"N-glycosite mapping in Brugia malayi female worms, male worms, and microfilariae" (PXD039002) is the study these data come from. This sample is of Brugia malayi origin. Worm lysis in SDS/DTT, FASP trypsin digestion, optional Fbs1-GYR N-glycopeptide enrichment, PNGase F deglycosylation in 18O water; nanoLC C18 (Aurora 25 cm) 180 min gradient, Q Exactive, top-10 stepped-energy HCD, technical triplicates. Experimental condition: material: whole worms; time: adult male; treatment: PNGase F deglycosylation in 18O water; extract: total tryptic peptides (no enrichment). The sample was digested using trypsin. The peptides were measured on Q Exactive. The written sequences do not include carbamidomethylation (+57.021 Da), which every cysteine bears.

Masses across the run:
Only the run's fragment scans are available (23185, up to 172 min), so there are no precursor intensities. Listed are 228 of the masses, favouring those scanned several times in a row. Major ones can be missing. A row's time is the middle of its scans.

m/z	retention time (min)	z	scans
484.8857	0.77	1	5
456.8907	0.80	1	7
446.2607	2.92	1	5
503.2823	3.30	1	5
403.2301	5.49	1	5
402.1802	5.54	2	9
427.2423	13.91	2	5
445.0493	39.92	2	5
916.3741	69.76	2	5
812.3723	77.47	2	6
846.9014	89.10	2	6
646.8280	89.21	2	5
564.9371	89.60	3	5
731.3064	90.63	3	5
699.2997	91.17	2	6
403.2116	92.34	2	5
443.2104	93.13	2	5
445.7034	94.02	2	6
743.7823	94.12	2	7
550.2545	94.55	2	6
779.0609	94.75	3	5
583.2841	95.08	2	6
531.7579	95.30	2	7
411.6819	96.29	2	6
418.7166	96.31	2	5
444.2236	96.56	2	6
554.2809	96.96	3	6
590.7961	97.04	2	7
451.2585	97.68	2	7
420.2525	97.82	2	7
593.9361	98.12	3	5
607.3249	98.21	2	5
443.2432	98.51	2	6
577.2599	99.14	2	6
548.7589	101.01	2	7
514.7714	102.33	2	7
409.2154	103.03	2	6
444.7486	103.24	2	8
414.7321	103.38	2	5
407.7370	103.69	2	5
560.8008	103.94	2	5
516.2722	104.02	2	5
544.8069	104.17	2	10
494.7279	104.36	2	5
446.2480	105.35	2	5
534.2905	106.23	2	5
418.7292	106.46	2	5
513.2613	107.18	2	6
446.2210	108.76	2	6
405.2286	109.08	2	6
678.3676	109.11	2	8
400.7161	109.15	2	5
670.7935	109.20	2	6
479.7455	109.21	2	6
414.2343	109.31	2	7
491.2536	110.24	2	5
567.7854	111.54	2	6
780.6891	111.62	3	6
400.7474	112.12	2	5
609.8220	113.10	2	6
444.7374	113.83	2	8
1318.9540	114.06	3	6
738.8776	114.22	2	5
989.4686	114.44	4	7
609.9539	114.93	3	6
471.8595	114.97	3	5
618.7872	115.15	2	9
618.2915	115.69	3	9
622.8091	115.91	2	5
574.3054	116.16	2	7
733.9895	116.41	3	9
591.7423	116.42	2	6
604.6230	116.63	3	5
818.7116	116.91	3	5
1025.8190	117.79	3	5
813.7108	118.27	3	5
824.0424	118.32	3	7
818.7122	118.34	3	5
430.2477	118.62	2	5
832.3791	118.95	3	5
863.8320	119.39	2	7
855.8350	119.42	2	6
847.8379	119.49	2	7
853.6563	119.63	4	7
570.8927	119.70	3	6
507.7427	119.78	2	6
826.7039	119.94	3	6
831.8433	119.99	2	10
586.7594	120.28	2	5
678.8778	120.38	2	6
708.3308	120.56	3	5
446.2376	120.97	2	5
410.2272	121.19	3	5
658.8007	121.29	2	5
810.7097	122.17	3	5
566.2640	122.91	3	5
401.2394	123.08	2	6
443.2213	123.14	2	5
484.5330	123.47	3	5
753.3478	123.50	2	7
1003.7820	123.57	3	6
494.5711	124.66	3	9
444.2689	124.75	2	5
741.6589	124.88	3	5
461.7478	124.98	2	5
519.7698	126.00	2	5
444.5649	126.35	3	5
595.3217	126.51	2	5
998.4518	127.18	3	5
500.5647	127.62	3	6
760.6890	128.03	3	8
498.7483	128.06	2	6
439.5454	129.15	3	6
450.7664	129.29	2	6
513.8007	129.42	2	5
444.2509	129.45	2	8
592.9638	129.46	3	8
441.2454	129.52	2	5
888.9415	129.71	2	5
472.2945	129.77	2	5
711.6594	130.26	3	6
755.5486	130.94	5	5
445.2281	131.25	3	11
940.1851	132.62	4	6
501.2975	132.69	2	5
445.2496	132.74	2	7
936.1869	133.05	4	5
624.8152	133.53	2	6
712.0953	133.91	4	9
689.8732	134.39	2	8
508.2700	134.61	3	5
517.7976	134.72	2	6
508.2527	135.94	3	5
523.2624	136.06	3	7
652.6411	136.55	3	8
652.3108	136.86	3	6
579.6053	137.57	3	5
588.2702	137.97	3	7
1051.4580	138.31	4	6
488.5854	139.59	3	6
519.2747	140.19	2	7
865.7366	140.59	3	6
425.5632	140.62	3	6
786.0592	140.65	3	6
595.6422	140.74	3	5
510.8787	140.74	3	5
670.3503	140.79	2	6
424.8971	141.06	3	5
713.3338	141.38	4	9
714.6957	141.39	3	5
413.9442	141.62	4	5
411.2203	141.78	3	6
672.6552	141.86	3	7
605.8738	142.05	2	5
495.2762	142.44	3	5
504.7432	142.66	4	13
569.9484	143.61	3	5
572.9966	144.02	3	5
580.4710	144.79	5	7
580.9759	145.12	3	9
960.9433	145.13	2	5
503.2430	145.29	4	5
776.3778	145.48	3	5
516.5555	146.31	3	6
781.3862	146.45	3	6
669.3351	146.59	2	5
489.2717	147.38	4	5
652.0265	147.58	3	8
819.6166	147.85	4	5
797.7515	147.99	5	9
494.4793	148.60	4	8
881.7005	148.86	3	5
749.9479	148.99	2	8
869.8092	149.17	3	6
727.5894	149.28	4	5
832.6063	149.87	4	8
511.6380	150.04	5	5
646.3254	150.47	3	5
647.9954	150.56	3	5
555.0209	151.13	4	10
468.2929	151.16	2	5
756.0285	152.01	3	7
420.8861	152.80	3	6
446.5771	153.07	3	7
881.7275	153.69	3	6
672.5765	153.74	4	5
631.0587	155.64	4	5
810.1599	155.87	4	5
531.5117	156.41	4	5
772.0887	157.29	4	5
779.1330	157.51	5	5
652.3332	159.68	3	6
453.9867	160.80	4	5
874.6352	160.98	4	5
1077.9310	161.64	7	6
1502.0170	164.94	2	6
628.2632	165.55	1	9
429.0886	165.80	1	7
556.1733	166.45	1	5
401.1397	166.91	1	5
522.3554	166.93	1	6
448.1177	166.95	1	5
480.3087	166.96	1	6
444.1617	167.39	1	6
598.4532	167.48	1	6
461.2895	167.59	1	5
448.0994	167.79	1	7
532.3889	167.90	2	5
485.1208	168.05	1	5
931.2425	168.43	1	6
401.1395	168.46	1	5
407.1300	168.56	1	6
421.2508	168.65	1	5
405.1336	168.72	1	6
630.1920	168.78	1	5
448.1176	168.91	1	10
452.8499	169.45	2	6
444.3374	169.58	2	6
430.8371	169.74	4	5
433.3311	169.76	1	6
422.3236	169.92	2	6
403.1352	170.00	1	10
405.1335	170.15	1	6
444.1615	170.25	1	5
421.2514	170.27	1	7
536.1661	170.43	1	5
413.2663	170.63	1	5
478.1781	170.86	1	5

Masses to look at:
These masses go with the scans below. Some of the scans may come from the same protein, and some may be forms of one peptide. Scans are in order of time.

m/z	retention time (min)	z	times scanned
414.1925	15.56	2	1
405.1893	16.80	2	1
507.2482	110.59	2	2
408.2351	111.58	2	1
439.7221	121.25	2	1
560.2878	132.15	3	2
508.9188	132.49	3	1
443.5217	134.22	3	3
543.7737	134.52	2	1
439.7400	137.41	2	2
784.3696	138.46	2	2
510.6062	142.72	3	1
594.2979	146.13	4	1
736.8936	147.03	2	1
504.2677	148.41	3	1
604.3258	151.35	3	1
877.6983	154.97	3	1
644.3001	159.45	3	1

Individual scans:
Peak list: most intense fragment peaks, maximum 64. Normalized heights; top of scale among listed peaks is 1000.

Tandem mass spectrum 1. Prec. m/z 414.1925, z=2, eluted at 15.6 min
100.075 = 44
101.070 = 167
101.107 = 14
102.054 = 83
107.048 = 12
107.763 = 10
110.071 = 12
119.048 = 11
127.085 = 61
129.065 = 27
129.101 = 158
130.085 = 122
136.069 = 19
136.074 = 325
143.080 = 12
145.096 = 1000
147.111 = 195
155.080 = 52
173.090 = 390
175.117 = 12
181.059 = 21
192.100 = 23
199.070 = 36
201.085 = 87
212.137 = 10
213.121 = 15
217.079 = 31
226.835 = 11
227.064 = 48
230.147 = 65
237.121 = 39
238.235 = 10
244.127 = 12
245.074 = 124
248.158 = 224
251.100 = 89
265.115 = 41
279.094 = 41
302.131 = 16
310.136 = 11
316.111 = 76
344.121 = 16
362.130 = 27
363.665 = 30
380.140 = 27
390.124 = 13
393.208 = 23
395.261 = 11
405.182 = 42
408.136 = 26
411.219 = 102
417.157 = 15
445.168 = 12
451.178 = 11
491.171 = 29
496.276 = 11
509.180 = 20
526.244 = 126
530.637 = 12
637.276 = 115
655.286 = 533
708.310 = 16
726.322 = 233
Fragment matches: y(1) = 147.111, y(2) = 248.158, y(3) = 411.219, y(4) = 526.244, y(5) = 655.286, y(6) = 726.322, y(6)++ = 363.665, b(2) = 173.090, b(3) = 302.131, b(4) = 417.157, y(1)-H2O = 129.101, y(1)-NH3 = 130.085, y(2)-H2O = 230.147, y(3)-H2O = 393.208, y(5)-H2O = 637.276, y(6)-H2O = 708.310, b(2)-H2O = 155.080, a(2) = 145.096, p-H2O++ = 405.182, int AE = 201.085, int ED-CO = 217.079, int ED-H2O = 227.064, int YT-CO = 237.121, int ED = 245.074, int DY-CO = 251.100, int YT = 265.115, int DY = 279.094, int AED = 316.111, int DYT-H2O = 362.130, int DYT = 380.140, int EDY-H2O = 390.124, int EDY = 408.136, int EDYT = 509.180, immonium K = 101.107, immonium E = 102.054, immonium Y = 136.074
Candidate: TAEDYTK
Certainty: 0.99
From: E2 ubiquitin-conjugating enzyme (A0A8L7T8Z8)

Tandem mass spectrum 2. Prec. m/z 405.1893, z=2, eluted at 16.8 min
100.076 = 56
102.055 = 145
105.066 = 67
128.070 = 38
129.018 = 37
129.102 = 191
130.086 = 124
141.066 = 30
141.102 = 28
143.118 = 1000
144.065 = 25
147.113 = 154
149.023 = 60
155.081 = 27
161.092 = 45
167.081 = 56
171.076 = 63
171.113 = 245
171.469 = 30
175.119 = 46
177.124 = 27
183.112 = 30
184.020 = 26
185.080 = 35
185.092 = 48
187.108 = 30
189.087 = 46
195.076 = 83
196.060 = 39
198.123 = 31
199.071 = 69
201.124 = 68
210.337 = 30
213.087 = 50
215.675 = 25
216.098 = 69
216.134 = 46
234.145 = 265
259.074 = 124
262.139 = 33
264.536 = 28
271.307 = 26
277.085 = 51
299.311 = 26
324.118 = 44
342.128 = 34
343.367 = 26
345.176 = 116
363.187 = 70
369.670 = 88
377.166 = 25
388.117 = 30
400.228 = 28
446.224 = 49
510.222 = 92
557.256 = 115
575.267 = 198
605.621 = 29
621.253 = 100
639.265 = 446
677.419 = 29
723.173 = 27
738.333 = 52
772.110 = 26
Fragment matches: y(1) = 147.113, y(2) = 234.145, y(3) = 363.187, y(4) = 510.222, y(5) = 639.265, y(6) = 738.333, y(6)++ = 369.670, b(2) = 171.113, y(1)-H2O = 129.102, y(1)-NH3 = 130.086, y(2)-H2O = 216.134, y(3)-H2O = 345.176, y(4)-CH4SO = 446.224, y(5)-CH4SO = 575.267, y(5)-H2O = 621.253, a(2) = 143.118, int EM[Oxidation]-H2O = 259.074, int EM[Oxidation] = 277.085, immonium E = 102.055
Candidate: AVEM[Oxidation]ESK
Certainty: 0.98
From: BMA-SRAP-1 (Bma-srap-1, A0A4E9FCR9)

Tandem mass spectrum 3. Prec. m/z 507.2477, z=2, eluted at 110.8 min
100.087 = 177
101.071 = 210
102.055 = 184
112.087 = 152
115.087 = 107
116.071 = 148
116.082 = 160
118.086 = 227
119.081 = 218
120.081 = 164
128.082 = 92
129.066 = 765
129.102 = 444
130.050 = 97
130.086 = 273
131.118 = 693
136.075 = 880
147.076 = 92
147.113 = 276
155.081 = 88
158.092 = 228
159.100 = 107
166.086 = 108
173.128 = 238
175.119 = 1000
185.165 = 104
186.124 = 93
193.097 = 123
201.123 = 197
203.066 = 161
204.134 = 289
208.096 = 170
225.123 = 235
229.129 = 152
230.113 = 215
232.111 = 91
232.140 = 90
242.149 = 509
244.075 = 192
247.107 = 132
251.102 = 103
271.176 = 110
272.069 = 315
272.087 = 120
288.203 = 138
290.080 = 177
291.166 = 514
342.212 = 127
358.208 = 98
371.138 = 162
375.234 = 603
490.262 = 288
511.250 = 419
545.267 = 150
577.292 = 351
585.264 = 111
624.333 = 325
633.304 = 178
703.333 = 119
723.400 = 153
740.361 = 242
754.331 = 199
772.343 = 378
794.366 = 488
Fragment matches: y(1) = 147.113, y(2) = 204.134, y(3) = 291.166, y(5) = 511.250, y(6) = 624.333, y(7) = 723.400, b(2) = 290.080, y(1)-H2O = 129.102, y(1)-NH3 = 130.086, y(2)-H2O = 186.124, b(2)-H2O = 272.069, b(3)-H2O = 371.138, a(1) = 102.055, immonium Y = 136.075
Candidate: ECVLGYSGK selected as M+1
Certainty: 0.90
From: BMA-SRAP-1 (Bma-srap-1, A0A4E9FCR9)

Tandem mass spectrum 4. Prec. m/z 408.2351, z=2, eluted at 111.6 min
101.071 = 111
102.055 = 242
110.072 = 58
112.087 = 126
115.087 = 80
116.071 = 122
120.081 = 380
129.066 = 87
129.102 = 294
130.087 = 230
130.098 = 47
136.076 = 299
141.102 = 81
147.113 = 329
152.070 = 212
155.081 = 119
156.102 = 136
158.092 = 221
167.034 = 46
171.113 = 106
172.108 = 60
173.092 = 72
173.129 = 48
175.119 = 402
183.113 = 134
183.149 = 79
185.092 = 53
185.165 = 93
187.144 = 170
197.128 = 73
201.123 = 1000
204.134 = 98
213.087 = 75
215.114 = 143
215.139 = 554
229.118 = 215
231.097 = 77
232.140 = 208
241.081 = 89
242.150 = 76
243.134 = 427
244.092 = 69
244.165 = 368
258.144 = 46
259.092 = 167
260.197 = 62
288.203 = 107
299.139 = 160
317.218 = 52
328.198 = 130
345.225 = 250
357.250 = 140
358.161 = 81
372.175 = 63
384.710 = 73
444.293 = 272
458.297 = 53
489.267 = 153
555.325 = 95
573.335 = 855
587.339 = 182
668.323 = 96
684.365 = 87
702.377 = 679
Fragment matches: y(1) = 175.119, y(2) = 232.140, y(3) = 345.225, y(4) = 444.293, y(5) = 573.335, y(6) = 702.377, b(2) = 243.134, b(3) = 372.175, y(1)-NH3 = 158.092, y(2)-NH3 = 215.114, y(3)-NH3 = 328.198, y(5)-H2O = 555.325, y(6)-H2O = 684.365, a(2) = 215.139, int EEV = 358.161, immonium E = 102.055, immonium R-NH3 = 112.087
Candidate: IEEVIGR
Certainty: 0.95
From: BMA-SRAP-1 (Bma-srap-1, A0A4E9FCR9)

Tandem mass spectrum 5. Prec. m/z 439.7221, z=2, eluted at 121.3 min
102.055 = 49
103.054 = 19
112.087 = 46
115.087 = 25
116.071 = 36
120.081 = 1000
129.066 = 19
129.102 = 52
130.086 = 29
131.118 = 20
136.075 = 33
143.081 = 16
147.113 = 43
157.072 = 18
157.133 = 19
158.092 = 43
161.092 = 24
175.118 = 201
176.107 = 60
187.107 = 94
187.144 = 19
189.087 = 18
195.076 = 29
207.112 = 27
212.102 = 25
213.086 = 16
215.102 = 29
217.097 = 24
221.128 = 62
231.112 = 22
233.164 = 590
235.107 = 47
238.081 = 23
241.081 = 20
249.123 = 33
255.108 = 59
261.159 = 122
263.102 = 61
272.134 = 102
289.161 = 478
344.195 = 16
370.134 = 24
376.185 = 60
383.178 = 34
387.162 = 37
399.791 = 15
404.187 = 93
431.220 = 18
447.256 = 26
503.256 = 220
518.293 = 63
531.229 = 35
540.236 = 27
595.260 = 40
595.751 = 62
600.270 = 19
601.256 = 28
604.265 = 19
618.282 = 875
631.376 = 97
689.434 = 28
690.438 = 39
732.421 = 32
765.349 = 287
Fragment matches: y(1) = 175.118, y(2) = 289.161, y(3) = 404.187, y(4) = 503.256, y(5) = 618.282, y(6) = 765.349, y(6)++ = 383.178, b(2) = 261.159, b(3) = 376.185, y(1)-NH3 = 158.092, y(2)-NH3 = 272.134, y(3)-NH3 = 387.162, y(5)-H2O = 600.270, y(5)-NH3 = 601.256, a(2) = 233.164, int DV-CO = 187.107, int DV = 215.102, int FD-CO = 235.107, int FD = 263.102, immonium R-NH3 = 112.087, immonium F = 120.081
Candidate: LFDVDNR
Certainty: 0.99
From: cytochrome-c oxidase (cox2, Q8HN46)

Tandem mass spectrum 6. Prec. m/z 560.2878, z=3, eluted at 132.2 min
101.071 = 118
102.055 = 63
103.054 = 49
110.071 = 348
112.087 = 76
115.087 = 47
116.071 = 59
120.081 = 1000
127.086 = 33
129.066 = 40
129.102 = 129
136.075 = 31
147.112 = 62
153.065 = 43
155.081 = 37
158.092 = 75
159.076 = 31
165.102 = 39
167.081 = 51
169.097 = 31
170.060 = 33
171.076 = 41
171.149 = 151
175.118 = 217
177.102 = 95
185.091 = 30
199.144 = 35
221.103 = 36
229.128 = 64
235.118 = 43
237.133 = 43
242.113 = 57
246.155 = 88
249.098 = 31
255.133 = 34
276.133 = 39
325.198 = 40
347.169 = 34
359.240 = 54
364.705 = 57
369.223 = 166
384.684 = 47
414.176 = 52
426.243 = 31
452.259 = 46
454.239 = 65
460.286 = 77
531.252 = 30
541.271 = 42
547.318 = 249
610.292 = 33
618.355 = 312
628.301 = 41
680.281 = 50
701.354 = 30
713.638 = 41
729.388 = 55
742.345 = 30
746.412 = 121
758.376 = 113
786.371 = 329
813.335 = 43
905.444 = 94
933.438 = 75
Fragment matches: y(1) = 175.118, y(2) = 246.155, y(3) = 359.240, y(4) = 460.286, y(5) = 547.318, y(6) = 618.355, y(7) = 746.412, b(3) = 325.198, b(4) = 454.239, b(5) = 541.271, b(6) = 628.301, b(8) = 786.371, b(9) = 933.438, b(10)++ = 531.252, b(12)++ = 610.292, y(1)-NH3 = 158.092, y(2)-NH3 = 229.128, y(7)-NH3 = 729.388, y(7)-H2O++ = 364.705, b(2)-NH3 = 237.133, b(8)-H2O++ = 384.684, a(4) = 426.243, a(8) = 758.376, a(9) = 905.444, int TG = 159.076, int PA = 169.097, int FQ = 276.133, int FQA = 347.169, immonium Q = 101.071, immonium E = 102.055, immonium R-NH3 = 112.087, immonium F = 120.081
Candidate: RPAESSTGFQASTIAR
Certainty: 0.99
From: BMA-SRAP-1 (Bma-srap-1, A0A4E9FCR9)

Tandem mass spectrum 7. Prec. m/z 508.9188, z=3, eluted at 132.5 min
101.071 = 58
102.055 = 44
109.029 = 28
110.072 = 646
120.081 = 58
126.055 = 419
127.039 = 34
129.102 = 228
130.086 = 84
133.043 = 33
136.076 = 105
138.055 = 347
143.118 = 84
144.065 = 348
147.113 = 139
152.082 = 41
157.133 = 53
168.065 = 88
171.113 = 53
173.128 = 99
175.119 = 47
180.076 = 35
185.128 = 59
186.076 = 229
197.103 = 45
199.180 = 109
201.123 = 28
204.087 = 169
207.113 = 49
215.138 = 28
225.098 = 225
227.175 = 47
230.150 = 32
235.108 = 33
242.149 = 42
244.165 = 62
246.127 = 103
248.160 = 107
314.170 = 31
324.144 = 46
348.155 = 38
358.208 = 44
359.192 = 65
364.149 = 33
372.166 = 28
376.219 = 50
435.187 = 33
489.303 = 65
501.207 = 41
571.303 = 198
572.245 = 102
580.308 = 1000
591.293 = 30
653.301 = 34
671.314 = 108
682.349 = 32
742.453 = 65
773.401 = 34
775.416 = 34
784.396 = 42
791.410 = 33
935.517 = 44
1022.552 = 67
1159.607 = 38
Fragment matches: y(1) = 147.113, y(2) = 248.160, y(3) = 376.219, y(4) = 489.303, y(8) = 935.517, y(9) = 1022.552, b(2) = 225.098, b(3) = 372.166, b(4) = 501.207, b(5) = 572.245, b(6) = 671.314, b(7) = 784.396, y(1)-H2O = 129.102, y(1)-NH3 = 130.086, y(2)-H2O = 230.150, y(3)-H2O = 358.208, y(3)-NH3 = 359.192, b(6)-H2O = 653.301, a(2) = 197.103, ox HexNAc fragment = 138.055, ox HexNAc fragment = 144.065, ox HexNAc-2H2O = 168.065, ox HexNAc-H2O = 186.076, ox HexNAc = 204.087, Y0++ = 580.308, Y0 = 1159.607, int AV-CO = 143.118, int AV = 171.113, int SF-CO = 207.113, int SF = 235.108, int IQ = 242.149, int FEA = 348.155, int SFE = 364.149, int SFEA = 435.187, immonium Q = 101.071, immonium E = 102.055, immonium H = 110.072, immonium F = 120.081
Candidate: HSFEAVIQTK, carrying O-linked sugar of composition HexNAc1Hex1 (+365.132 Da) at an undetermined site
Certainty: 0.90
From: BMA-SRAP-1 (Bma-srap-1, A0A4E9FCR9)

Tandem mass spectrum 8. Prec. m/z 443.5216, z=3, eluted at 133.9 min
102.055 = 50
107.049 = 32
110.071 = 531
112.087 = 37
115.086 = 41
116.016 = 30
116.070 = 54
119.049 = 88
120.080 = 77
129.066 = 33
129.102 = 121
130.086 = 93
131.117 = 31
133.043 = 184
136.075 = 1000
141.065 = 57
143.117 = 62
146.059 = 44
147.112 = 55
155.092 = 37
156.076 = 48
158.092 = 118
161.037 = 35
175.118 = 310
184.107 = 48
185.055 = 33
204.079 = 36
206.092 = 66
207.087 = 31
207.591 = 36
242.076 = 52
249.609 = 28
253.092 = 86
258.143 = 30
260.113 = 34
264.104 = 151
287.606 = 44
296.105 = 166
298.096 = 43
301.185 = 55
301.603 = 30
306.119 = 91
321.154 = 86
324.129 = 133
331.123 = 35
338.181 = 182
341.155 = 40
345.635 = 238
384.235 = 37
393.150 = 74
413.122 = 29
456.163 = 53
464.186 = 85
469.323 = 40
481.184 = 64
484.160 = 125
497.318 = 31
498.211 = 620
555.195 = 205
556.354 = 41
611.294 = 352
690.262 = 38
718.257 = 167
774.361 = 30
Fragment matches: y(1) = 175.118, y(2) = 338.181, y(3) = 498.211, y(3)++ = 249.609, y(4) = 611.294, y(5) = 774.361, b(3) = 324.129, b(4) = 484.160, b(5) = 555.195, b(6) = 718.257, y(1)-NH3 = 158.092, y(2)-NH3 = 321.154, y(3)-NH3 = 481.184, b(3)-H2O = 306.119, a(4) = 456.163, a(6) = 690.262, int DH = 253.092, int HC = 298.096, int DHC = 413.122, immonium H = 110.071, immonium R-NH3 = 112.087, immonium C(cam) = 133.043, immonium Y = 136.075
Candidate: ADHCAYLCYR
Certainty: 0.99
From: BMA-SRAP-1 (Bma-srap-1, A0A4E9FCR9)

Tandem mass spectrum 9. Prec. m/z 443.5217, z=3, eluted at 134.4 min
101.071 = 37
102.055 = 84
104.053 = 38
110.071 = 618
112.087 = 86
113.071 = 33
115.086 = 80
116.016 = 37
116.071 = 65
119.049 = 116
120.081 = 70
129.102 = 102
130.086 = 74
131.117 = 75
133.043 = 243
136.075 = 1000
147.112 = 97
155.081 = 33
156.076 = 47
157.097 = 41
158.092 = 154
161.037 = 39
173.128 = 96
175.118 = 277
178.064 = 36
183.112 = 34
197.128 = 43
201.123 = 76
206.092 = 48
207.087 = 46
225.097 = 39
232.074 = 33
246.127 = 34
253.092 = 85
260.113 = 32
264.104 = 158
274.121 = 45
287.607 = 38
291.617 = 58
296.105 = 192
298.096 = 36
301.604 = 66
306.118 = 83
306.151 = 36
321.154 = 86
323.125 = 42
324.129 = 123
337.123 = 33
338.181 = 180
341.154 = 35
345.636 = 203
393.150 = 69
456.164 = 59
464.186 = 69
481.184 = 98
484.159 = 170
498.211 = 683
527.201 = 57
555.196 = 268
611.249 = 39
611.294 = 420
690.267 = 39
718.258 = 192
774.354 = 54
Same precursor as scan 8. Recurring here: scan 8's b(4), b(5), b(6), y(1), y(2), y(3), y(4) and y(5).
Fragment matches: y(1) = 175.118, y(2) = 338.181, y(3) = 498.211, y(4) = 611.294, y(4)++ = 306.151, y(5) = 774.354, b(3) = 324.129, b(4) = 484.159, b(5) = 555.196, b(6) = 718.258, y(1)-NH3 = 158.092, y(2)-NH3 = 321.154, y(3)-NH3 = 481.184, b(3)-H2O = 306.118, a(4) = 456.164, a(5) = 527.201, a(6) = 690.267, int DH-CO = 225.097, int CA = 232.074, int LC-CO = 246.127, int DH = 253.092, int LC = 274.121, int HC = 298.096, immonium H = 110.071, immonium R-NH3 = 112.087, immonium C(cam) = 133.043, immonium Y = 136.075
Candidate: ADHCAYLCYR
Certainty: 0.99
From: BMA-SRAP-1 (Bma-srap-1, A0A4E9FCR9)

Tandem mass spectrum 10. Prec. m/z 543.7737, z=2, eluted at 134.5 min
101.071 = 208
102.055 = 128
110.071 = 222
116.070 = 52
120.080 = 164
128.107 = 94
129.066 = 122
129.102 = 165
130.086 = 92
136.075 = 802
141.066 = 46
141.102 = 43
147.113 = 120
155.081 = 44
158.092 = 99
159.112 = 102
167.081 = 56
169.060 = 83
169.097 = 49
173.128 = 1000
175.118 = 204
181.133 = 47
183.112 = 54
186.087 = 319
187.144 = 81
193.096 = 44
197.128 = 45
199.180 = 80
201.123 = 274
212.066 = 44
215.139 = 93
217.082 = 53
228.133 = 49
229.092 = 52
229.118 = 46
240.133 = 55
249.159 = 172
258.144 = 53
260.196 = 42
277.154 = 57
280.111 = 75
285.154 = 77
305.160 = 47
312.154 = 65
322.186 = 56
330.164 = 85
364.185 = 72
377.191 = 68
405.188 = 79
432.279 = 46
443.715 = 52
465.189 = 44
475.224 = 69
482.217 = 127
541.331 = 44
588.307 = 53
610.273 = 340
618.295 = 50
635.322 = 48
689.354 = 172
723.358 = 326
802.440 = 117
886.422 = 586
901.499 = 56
Fragment matches: y(1) = 175.118, y(2) = 322.186, y(3) = 482.217, y(4) = 610.273, y(5) = 723.358, y(6) = 886.422, y(6)++ = 443.715, b(2) = 201.123, b(3) = 364.185, y(1)-NH3 = 158.092, y(2)-NH3 = 305.160, y(3)-NH3 = 465.189, b(2)-H2O = 183.112, b(5)-NH3 = 588.307, a(2) = 173.128, int IY-CO = 249.159, int IY = 277.154, immonium Q = 101.071, immonium F = 120.080, immonium Y = 136.075
Candidate: SIYLQCFR
Certainty: 0.99
From: BMA-SRAP-1 (Bma-srap-1, A0A4E9FCR9)

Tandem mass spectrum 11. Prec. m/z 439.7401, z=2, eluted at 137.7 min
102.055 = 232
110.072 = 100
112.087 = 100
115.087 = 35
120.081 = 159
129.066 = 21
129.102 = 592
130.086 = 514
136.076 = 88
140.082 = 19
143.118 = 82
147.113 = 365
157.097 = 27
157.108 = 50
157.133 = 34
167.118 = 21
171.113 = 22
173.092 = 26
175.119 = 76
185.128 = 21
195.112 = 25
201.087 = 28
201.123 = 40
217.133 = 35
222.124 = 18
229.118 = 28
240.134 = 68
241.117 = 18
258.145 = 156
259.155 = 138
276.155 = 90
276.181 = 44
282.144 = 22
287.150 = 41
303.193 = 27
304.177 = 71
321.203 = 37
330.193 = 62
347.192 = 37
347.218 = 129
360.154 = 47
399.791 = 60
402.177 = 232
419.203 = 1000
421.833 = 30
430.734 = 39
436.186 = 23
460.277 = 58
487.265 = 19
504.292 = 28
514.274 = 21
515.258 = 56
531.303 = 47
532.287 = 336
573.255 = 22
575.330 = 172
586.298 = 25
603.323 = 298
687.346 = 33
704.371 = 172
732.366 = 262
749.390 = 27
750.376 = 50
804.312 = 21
Fragment matches: y(1) = 147.113, y(2) = 276.155, y(3) = 347.192, y(4) = 460.277, b(2) = 304.177, b(3) = 419.203, b(4) = 532.287, b(5) = 603.323, b(6) = 732.366, y(1)-H2O = 129.102, y(1)-NH3 = 130.086, y(2)-H2O = 258.145, b(2)-NH3 = 287.150, b(3)-NH3 = 402.177, b(4)-H2O = 514.274, b(4)-NH3 = 515.258, b(5)-NH3 = 586.298, a(2) = 276.181, a(4) = 504.292, a(5) = 575.330, a(6) = 704.371, p-H2O++ = 430.734, int IA-CO = 157.133, int AE-CO = 173.092, int IA = 185.128, int AE = 201.087, int DI-CO = 201.123, int DI = 229.118, immonium E = 102.055, immonium R-NH3 = 112.087, immonium F = 120.081
Candidate: RFDIAEK
Certainty: 0.99
From: BMA-SRAP-1 (Bma-srap-1, A0A4E9FCR9)

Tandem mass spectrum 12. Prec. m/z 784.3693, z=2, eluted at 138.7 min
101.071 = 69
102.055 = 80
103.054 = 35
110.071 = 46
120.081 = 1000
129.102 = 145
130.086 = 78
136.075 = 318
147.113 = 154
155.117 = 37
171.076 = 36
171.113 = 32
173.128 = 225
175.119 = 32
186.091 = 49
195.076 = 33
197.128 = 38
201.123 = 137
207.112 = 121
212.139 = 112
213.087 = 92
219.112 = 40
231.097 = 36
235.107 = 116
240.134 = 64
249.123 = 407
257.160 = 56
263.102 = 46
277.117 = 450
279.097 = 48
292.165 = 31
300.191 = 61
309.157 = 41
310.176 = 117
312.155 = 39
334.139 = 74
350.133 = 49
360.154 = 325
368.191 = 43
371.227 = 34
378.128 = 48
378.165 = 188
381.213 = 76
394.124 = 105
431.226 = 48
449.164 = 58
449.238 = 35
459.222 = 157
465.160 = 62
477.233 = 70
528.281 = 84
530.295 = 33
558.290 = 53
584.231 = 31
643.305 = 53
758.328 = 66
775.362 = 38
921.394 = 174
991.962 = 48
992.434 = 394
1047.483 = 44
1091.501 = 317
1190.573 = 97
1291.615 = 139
Fragment matches: y(1) = 147.113, y(2) = 310.176, y(3) = 381.213, y(4) = 528.281, y(5) = 643.305, y(6) = 758.328, y(7) = 921.394, y(8) = 992.434, y(9) = 1091.501, y(10) = 1190.573, y(11) = 1291.615, b(2) = 277.117, b(3) = 378.165, b(4) = 477.233, y(1)-H2O = 129.102, y(1)-NH3 = 130.086, y(2)-H2O = 292.165, b(3)-H2O = 360.154, b(4)-H2O = 459.222, b(5)-H2O = 558.290, a(2) = 249.123, a(4) = 449.238, p-H2O++ = 775.362, int VA = 171.113, int TV-CO = 173.128, int TV = 201.123, int AY-CO = 207.112, int ET-H2O = 213.087, int FA = 219.112, int ET = 231.097, int AY = 235.107, int DF = 263.102, int YD = 279.097, int TVV = 300.191, int DFA = 334.139, int AYD = 350.133, int TVVA = 371.227, int DDF = 378.128, int YDD = 394.124, int DDFA = 449.164, int AYDD = 465.160, immonium E = 102.055, immonium F = 120.081, immonium Y = 136.075
Candidate: FETVVAYDDFAYK
Certainty: 0.99
From: Bm3994 (Bm3994, A0A0J9XV85)

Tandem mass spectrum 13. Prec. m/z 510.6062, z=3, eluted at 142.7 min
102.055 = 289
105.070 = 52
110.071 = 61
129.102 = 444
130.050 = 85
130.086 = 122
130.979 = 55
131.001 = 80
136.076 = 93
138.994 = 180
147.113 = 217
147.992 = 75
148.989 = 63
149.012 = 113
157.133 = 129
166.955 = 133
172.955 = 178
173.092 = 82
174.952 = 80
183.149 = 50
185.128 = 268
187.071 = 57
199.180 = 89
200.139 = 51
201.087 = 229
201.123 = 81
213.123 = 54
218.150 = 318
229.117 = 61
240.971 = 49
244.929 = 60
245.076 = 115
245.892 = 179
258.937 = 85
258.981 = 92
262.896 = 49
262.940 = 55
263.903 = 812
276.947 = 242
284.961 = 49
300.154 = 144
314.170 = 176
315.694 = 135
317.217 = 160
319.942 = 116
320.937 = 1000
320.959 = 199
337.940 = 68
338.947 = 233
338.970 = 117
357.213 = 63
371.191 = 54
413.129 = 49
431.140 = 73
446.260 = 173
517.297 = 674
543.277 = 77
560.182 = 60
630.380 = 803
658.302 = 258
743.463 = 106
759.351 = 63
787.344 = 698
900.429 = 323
Fragment matches: y(1) = 147.113, y(2) = 218.150, y(3) = 317.217, y(4) = 446.260, y(5) = 517.297, y(6) = 630.380, y(6)++ = 315.694, y(7) = 743.463, b(3) = 357.213, b(5) = 543.277, b(6) = 658.302, b(7) = 787.344, b(8) = 900.429, y(1)-H2O = 129.102, y(1)-NH3 = 130.086, y(2)-H2O = 200.139, y(2)-NH3 = 201.123, a(7) = 759.351, int AEV = 300.154, int IAE = 314.170, int AEVA = 371.191, int EGED = 431.140, immonium E = 102.055
Candidate: KVEGEDEIIAEVAK
Certainty: 0.99
From: BMA-SRAP-1 (Bma-srap-1, A0A4E9FCR9)

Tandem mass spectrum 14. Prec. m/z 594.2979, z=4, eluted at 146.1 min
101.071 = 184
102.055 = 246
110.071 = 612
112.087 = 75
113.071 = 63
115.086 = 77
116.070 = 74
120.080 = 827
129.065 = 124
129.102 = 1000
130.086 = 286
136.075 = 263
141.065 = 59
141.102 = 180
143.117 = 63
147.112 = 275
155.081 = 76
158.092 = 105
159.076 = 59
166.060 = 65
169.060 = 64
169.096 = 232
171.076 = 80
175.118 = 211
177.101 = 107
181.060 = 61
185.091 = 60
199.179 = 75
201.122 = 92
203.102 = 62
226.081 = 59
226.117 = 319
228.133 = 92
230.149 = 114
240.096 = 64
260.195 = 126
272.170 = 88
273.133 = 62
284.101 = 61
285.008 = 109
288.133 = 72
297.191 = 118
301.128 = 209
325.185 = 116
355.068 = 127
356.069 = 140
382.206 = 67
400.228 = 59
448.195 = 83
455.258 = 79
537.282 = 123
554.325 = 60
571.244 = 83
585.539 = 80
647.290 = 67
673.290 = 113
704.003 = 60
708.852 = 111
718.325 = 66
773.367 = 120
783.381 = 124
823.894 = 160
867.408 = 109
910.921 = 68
Fragment matches: y(1) = 147.112, y(2) = 260.195, y(12)++ = 708.852, y(13)++ = 773.367, y(14)++ = 823.894, y(15)++ = 867.408, y(16)++ = 910.921, b(2) = 230.149, b(5) = 455.258, b(5)++ = 228.133, b(6) = 554.325, y(1)-H2O = 129.102, y(1)-NH3 = 130.086, immonium E = 102.055, immonium R-NH3 = 112.087
Candidate: TKPAGVSSTENEDREDVEGIIK
Certainty: 0.90
From: BMA-SRAP-1 (Bma-srap-1, A0A4E9FCR9)
Likely also present: YHFQAAQNAGFDTGSEDHQPR [z=4] - y(1) = 175.118, y(2) = 272.170, b(2) = 301.128, y(3) = 400.228, b(3) = 448.195, y(4) = 537.282, b(5) = 647.290, b(6) = 718.325

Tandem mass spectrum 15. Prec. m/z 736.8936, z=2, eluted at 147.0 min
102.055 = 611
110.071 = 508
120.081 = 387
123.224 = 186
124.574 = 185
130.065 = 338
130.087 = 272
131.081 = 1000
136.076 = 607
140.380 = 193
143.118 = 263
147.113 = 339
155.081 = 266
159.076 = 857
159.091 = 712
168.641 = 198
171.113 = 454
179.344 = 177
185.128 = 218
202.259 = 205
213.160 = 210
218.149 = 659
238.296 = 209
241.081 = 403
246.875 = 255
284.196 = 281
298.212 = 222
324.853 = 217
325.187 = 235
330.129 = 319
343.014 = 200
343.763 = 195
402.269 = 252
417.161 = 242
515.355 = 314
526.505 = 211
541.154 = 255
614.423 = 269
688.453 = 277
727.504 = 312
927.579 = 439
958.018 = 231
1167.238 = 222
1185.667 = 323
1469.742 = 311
Fragment matches: y(1) = 147.113, y(2) = 218.149, y(4) = 402.269, y(5) = 515.355, y(6) = 614.423, y(7) = 727.504, y(9) = 927.579, y(11) = 1185.667, b(2) = 159.076, b(4) = 417.161, y(1)-NH3 = 130.087, a(2) = 131.081, int ALV = 284.196, int LAI = 298.212, int AEE = 330.129, immonium E = 102.055
Candidate: SAEEEEALVLAIAK
Certainty: 0.99
From: BMA-STAM-1 (Bma-stam-1, A0A0H5S7F9)

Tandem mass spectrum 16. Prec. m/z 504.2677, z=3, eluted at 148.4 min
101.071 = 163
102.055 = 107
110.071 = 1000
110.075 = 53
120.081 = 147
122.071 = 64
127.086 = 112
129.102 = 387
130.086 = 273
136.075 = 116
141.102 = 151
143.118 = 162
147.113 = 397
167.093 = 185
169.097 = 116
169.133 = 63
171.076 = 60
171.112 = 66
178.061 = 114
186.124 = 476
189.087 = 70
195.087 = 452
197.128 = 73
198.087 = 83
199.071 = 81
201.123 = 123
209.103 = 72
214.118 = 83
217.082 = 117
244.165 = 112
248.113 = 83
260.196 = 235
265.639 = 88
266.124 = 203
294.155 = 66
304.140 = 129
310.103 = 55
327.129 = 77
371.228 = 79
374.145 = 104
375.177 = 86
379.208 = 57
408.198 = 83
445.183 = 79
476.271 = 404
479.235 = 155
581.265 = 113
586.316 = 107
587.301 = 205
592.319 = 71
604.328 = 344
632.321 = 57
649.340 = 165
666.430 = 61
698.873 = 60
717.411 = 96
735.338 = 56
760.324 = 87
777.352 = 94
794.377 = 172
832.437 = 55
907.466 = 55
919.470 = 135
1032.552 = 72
Fragment matches: y(1) = 147.113, y(2) = 260.196, y(4) = 476.271, y(5) = 604.328, y(6) = 717.411, y(7) = 832.437, y(8) = 919.470, y(9) = 1032.552, y(12)++ = 649.340, y(13)++ = 698.873, b(2) = 214.118, b(4) = 408.198, b(5) = 479.235, b(6) = 592.319, b(8) = 794.377, b(9) = 907.466, y(1)-H2O = 129.102, y(1)-NH3 = 130.086, y(3)-H2O = 371.228, y(5)-H2O = 586.316, y(5)-NH3 = 587.301, y(5)-NH3++ = 294.155, b(8)-NH3 = 777.352, a(2) = 186.124, int GH-CO = 167.093, int SE-CO = 189.087, int GH = 195.087, int SE-H2O = 199.071, int IS = 201.123, int HA = 209.103, int SE = 217.082, int GHA = 266.124, int GHAI = 379.208, immonium Q = 101.071, immonium E = 102.055, immonium H = 110.071
Candidate: NVGHAISDLQSELK
Certainty: 0.99
From: Dolichyl-diphosphooligosaccharide--protein glycosyltransferase subunit 1 (Bma-ribo-1, A0A0K0JKY4)

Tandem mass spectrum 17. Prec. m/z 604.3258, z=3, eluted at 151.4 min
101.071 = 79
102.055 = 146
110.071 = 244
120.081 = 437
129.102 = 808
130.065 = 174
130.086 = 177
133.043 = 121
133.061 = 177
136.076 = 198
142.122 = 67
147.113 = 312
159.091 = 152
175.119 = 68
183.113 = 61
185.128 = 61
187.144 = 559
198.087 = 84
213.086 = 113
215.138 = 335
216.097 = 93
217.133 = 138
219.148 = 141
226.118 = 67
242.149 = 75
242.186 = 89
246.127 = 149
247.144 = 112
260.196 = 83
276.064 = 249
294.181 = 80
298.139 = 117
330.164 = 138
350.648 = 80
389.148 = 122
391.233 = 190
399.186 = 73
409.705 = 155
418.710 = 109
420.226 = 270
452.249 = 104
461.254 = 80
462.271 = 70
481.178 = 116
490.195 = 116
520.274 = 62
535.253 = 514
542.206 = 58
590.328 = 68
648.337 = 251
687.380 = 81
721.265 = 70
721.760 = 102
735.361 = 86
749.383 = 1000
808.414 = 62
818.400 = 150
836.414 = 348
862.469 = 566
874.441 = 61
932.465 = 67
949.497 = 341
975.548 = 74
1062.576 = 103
Fragment matches: y(1) = 147.113, y(2) = 260.196, y(3) = 420.226, y(4) = 535.253, y(5) = 648.337, y(6) = 749.383, y(7) = 862.469, y(8) = 975.548, b(2) = 242.186, b(4) = 520.274, b(6) = 735.361, b(7) = 836.414, b(7)++ = 418.710, b(8) = 949.497, b(9) = 1062.576, y(1)-H2O = 129.102, y(1)-NH3 = 130.086, b(7)-H2O = 818.400, b(7)-H2O++ = 409.705, b(8)-NH3 = 932.465, a(7) = 808.414, int TL-CO = 187.144, int TN-H2O = 198.087, int TL = 215.138, int TN = 216.097, int DC = 276.064, int TID = 330.164, int IDC = 389.148, int TIDC = 490.195, immonium C(cam) = 133.043, immonium Y = 136.076
Candidate: IKYDTNTLITIDCIK
Certainty: 0.99
From: BMA-SRAP-1 (Bma-srap-1, A0A4E9FCR9)

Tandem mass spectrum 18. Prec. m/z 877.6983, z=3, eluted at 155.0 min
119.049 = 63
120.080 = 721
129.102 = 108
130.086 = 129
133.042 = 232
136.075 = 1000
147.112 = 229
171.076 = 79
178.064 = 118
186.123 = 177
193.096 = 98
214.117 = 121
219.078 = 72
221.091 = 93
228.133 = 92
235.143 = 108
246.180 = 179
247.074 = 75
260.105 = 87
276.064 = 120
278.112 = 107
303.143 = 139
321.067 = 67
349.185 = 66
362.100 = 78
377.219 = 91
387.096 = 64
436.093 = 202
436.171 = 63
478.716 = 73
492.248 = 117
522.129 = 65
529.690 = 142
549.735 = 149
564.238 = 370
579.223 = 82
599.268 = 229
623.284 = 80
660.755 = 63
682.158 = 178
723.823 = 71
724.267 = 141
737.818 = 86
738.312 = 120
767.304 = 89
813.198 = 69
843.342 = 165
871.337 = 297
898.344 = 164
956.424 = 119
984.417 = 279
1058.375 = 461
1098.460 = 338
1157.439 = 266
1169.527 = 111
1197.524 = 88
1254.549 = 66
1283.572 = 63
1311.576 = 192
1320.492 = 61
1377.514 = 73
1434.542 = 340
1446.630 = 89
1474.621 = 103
Fragment matches: y(1) = 147.112, y(2) = 246.180, y(3) = 377.219, y(4) = 492.248, y(5) = 623.284, y(6) = 738.312, y(7) = 898.344, y(8) = 1058.375, y(8)++ = 529.690, y(9) = 1157.439, y(9)++ = 579.223, y(10) = 1320.492, y(10)++ = 660.755, y(11) = 1377.514, y(12) = 1434.542, y(13)++ = 767.304, b(4) = 564.238, b(5) = 724.267, b(6) = 871.337, b(6)++ = 436.171, b(7) = 984.417, b(8) = 1098.460, b(8)++ = 549.735, b(9) = 1197.524, b(9)++ = 599.268, b(10) = 1254.549, b(11) = 1311.576, b(12) = 1474.621, b(12)++ = 737.818, y(1)-H2O = 129.102, y(1)-NH3 = 130.086, b(2)-NH3 = 303.143, a(6) = 843.342, a(7) = 956.424, a(9) = 1169.527, a(11) = 1283.572, a(12) = 1446.630, int NV-CO = 186.123, int GY-CO = 193.096, int NV = 214.117, int DM-CO = 219.078, int GY = 221.091, int IN = 228.133, int DM = 247.074, int VC = 260.105, int DC = 276.064, int GGY = 278.112, int CC = 321.067, int DMD = 362.100, int CCD = 436.093, int CDMD = 522.129, immonium F = 120.080, immonium C(cam) = 133.042, immonium Y = 136.075
Candidate: YREDCFINVGGYVCCDMDMVK
Certainty: 0.99
From: Bm3994 (Bm3994, A0A0J9XV85)

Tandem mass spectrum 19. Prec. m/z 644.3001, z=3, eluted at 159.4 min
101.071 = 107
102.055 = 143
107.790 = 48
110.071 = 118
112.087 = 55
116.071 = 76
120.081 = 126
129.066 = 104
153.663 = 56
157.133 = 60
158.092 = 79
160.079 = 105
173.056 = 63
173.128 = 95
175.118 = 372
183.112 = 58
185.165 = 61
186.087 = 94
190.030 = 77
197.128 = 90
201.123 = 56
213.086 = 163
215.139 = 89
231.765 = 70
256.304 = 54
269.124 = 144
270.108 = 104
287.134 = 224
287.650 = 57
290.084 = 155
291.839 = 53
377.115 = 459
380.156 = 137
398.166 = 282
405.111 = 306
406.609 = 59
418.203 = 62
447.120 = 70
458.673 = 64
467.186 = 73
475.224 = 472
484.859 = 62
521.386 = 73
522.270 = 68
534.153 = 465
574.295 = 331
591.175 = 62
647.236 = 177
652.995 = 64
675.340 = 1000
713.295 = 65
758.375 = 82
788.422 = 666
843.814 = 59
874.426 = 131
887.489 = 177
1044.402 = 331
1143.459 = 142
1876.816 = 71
Fragment matches: no assignments
Candidate: unidentified

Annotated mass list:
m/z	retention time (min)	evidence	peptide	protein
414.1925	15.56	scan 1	TAEDYTK	E2 ubiquitin-conjugating enzyme (A0A8L7T8Z8)
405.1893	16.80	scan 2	AVEM[Oxidation]ESK	Bma-srap-1
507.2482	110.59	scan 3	ECVLGYSGK selected as M+1	Bma-srap-1
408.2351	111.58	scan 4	IEEVIGR	Bma-srap-1
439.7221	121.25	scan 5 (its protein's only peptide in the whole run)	LFDVDNR	cox2 (rests on one peptide)
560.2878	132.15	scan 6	RPAESSTGFQASTIAR	Bma-srap-1
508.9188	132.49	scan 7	HSFEAVIQTK with O-linked sugar of composition HexNAc1Hex1 (+365.132 Da); the site is not settled	Bma-srap-1
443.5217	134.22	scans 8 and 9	ADHCAYLCYR	Bma-srap-1
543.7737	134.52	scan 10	SIYLQCFR	Bma-srap-1
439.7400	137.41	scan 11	RFDIAEK	Bma-srap-1
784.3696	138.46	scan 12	FETVVAYDDFAYK	Bm3994 (A0A0J9XV85)
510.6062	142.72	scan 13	KVEGEDEIIAEVAK	Bma-srap-1
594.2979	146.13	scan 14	TKPAGVSSTENEDREDVEGIIK	Bma-srap-1
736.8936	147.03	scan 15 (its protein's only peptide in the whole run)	SAEEEEALVLAIAK	Bma-stam-1 (rests on one peptide)
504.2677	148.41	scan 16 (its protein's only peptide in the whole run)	NVGHAISDLQSELK	Bma-ribo-1 (rests on one peptide)
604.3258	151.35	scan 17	IKYDTNTLITIDCIK	Bma-srap-1
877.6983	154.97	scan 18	YREDCFINVGGYVCCDMDMVK	Bm3994 (A0A0J9XV85)
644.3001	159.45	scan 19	not assigned	-

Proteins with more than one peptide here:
- Scans 2, 3, 4, 6, 7, 8, 9, 10, 11, 13, 14 and 17: 11 peptides of BMA-SRAP-1 (Bma-srap-1, A0A4E9FCR9). These scans cover residues 106-120, 387-396, 419-425, 441-448, 477-486, 504-510, 707-728, 859-874, 899-907, 1636-1649 and 1686-1692 of its 1928 residues.
- Scans 12 and 18: 2 peptides of Bm3994 (Bm3994, A0A0J9XV85). These scans cover residues 21-41 and 71-83 of its 103 residues.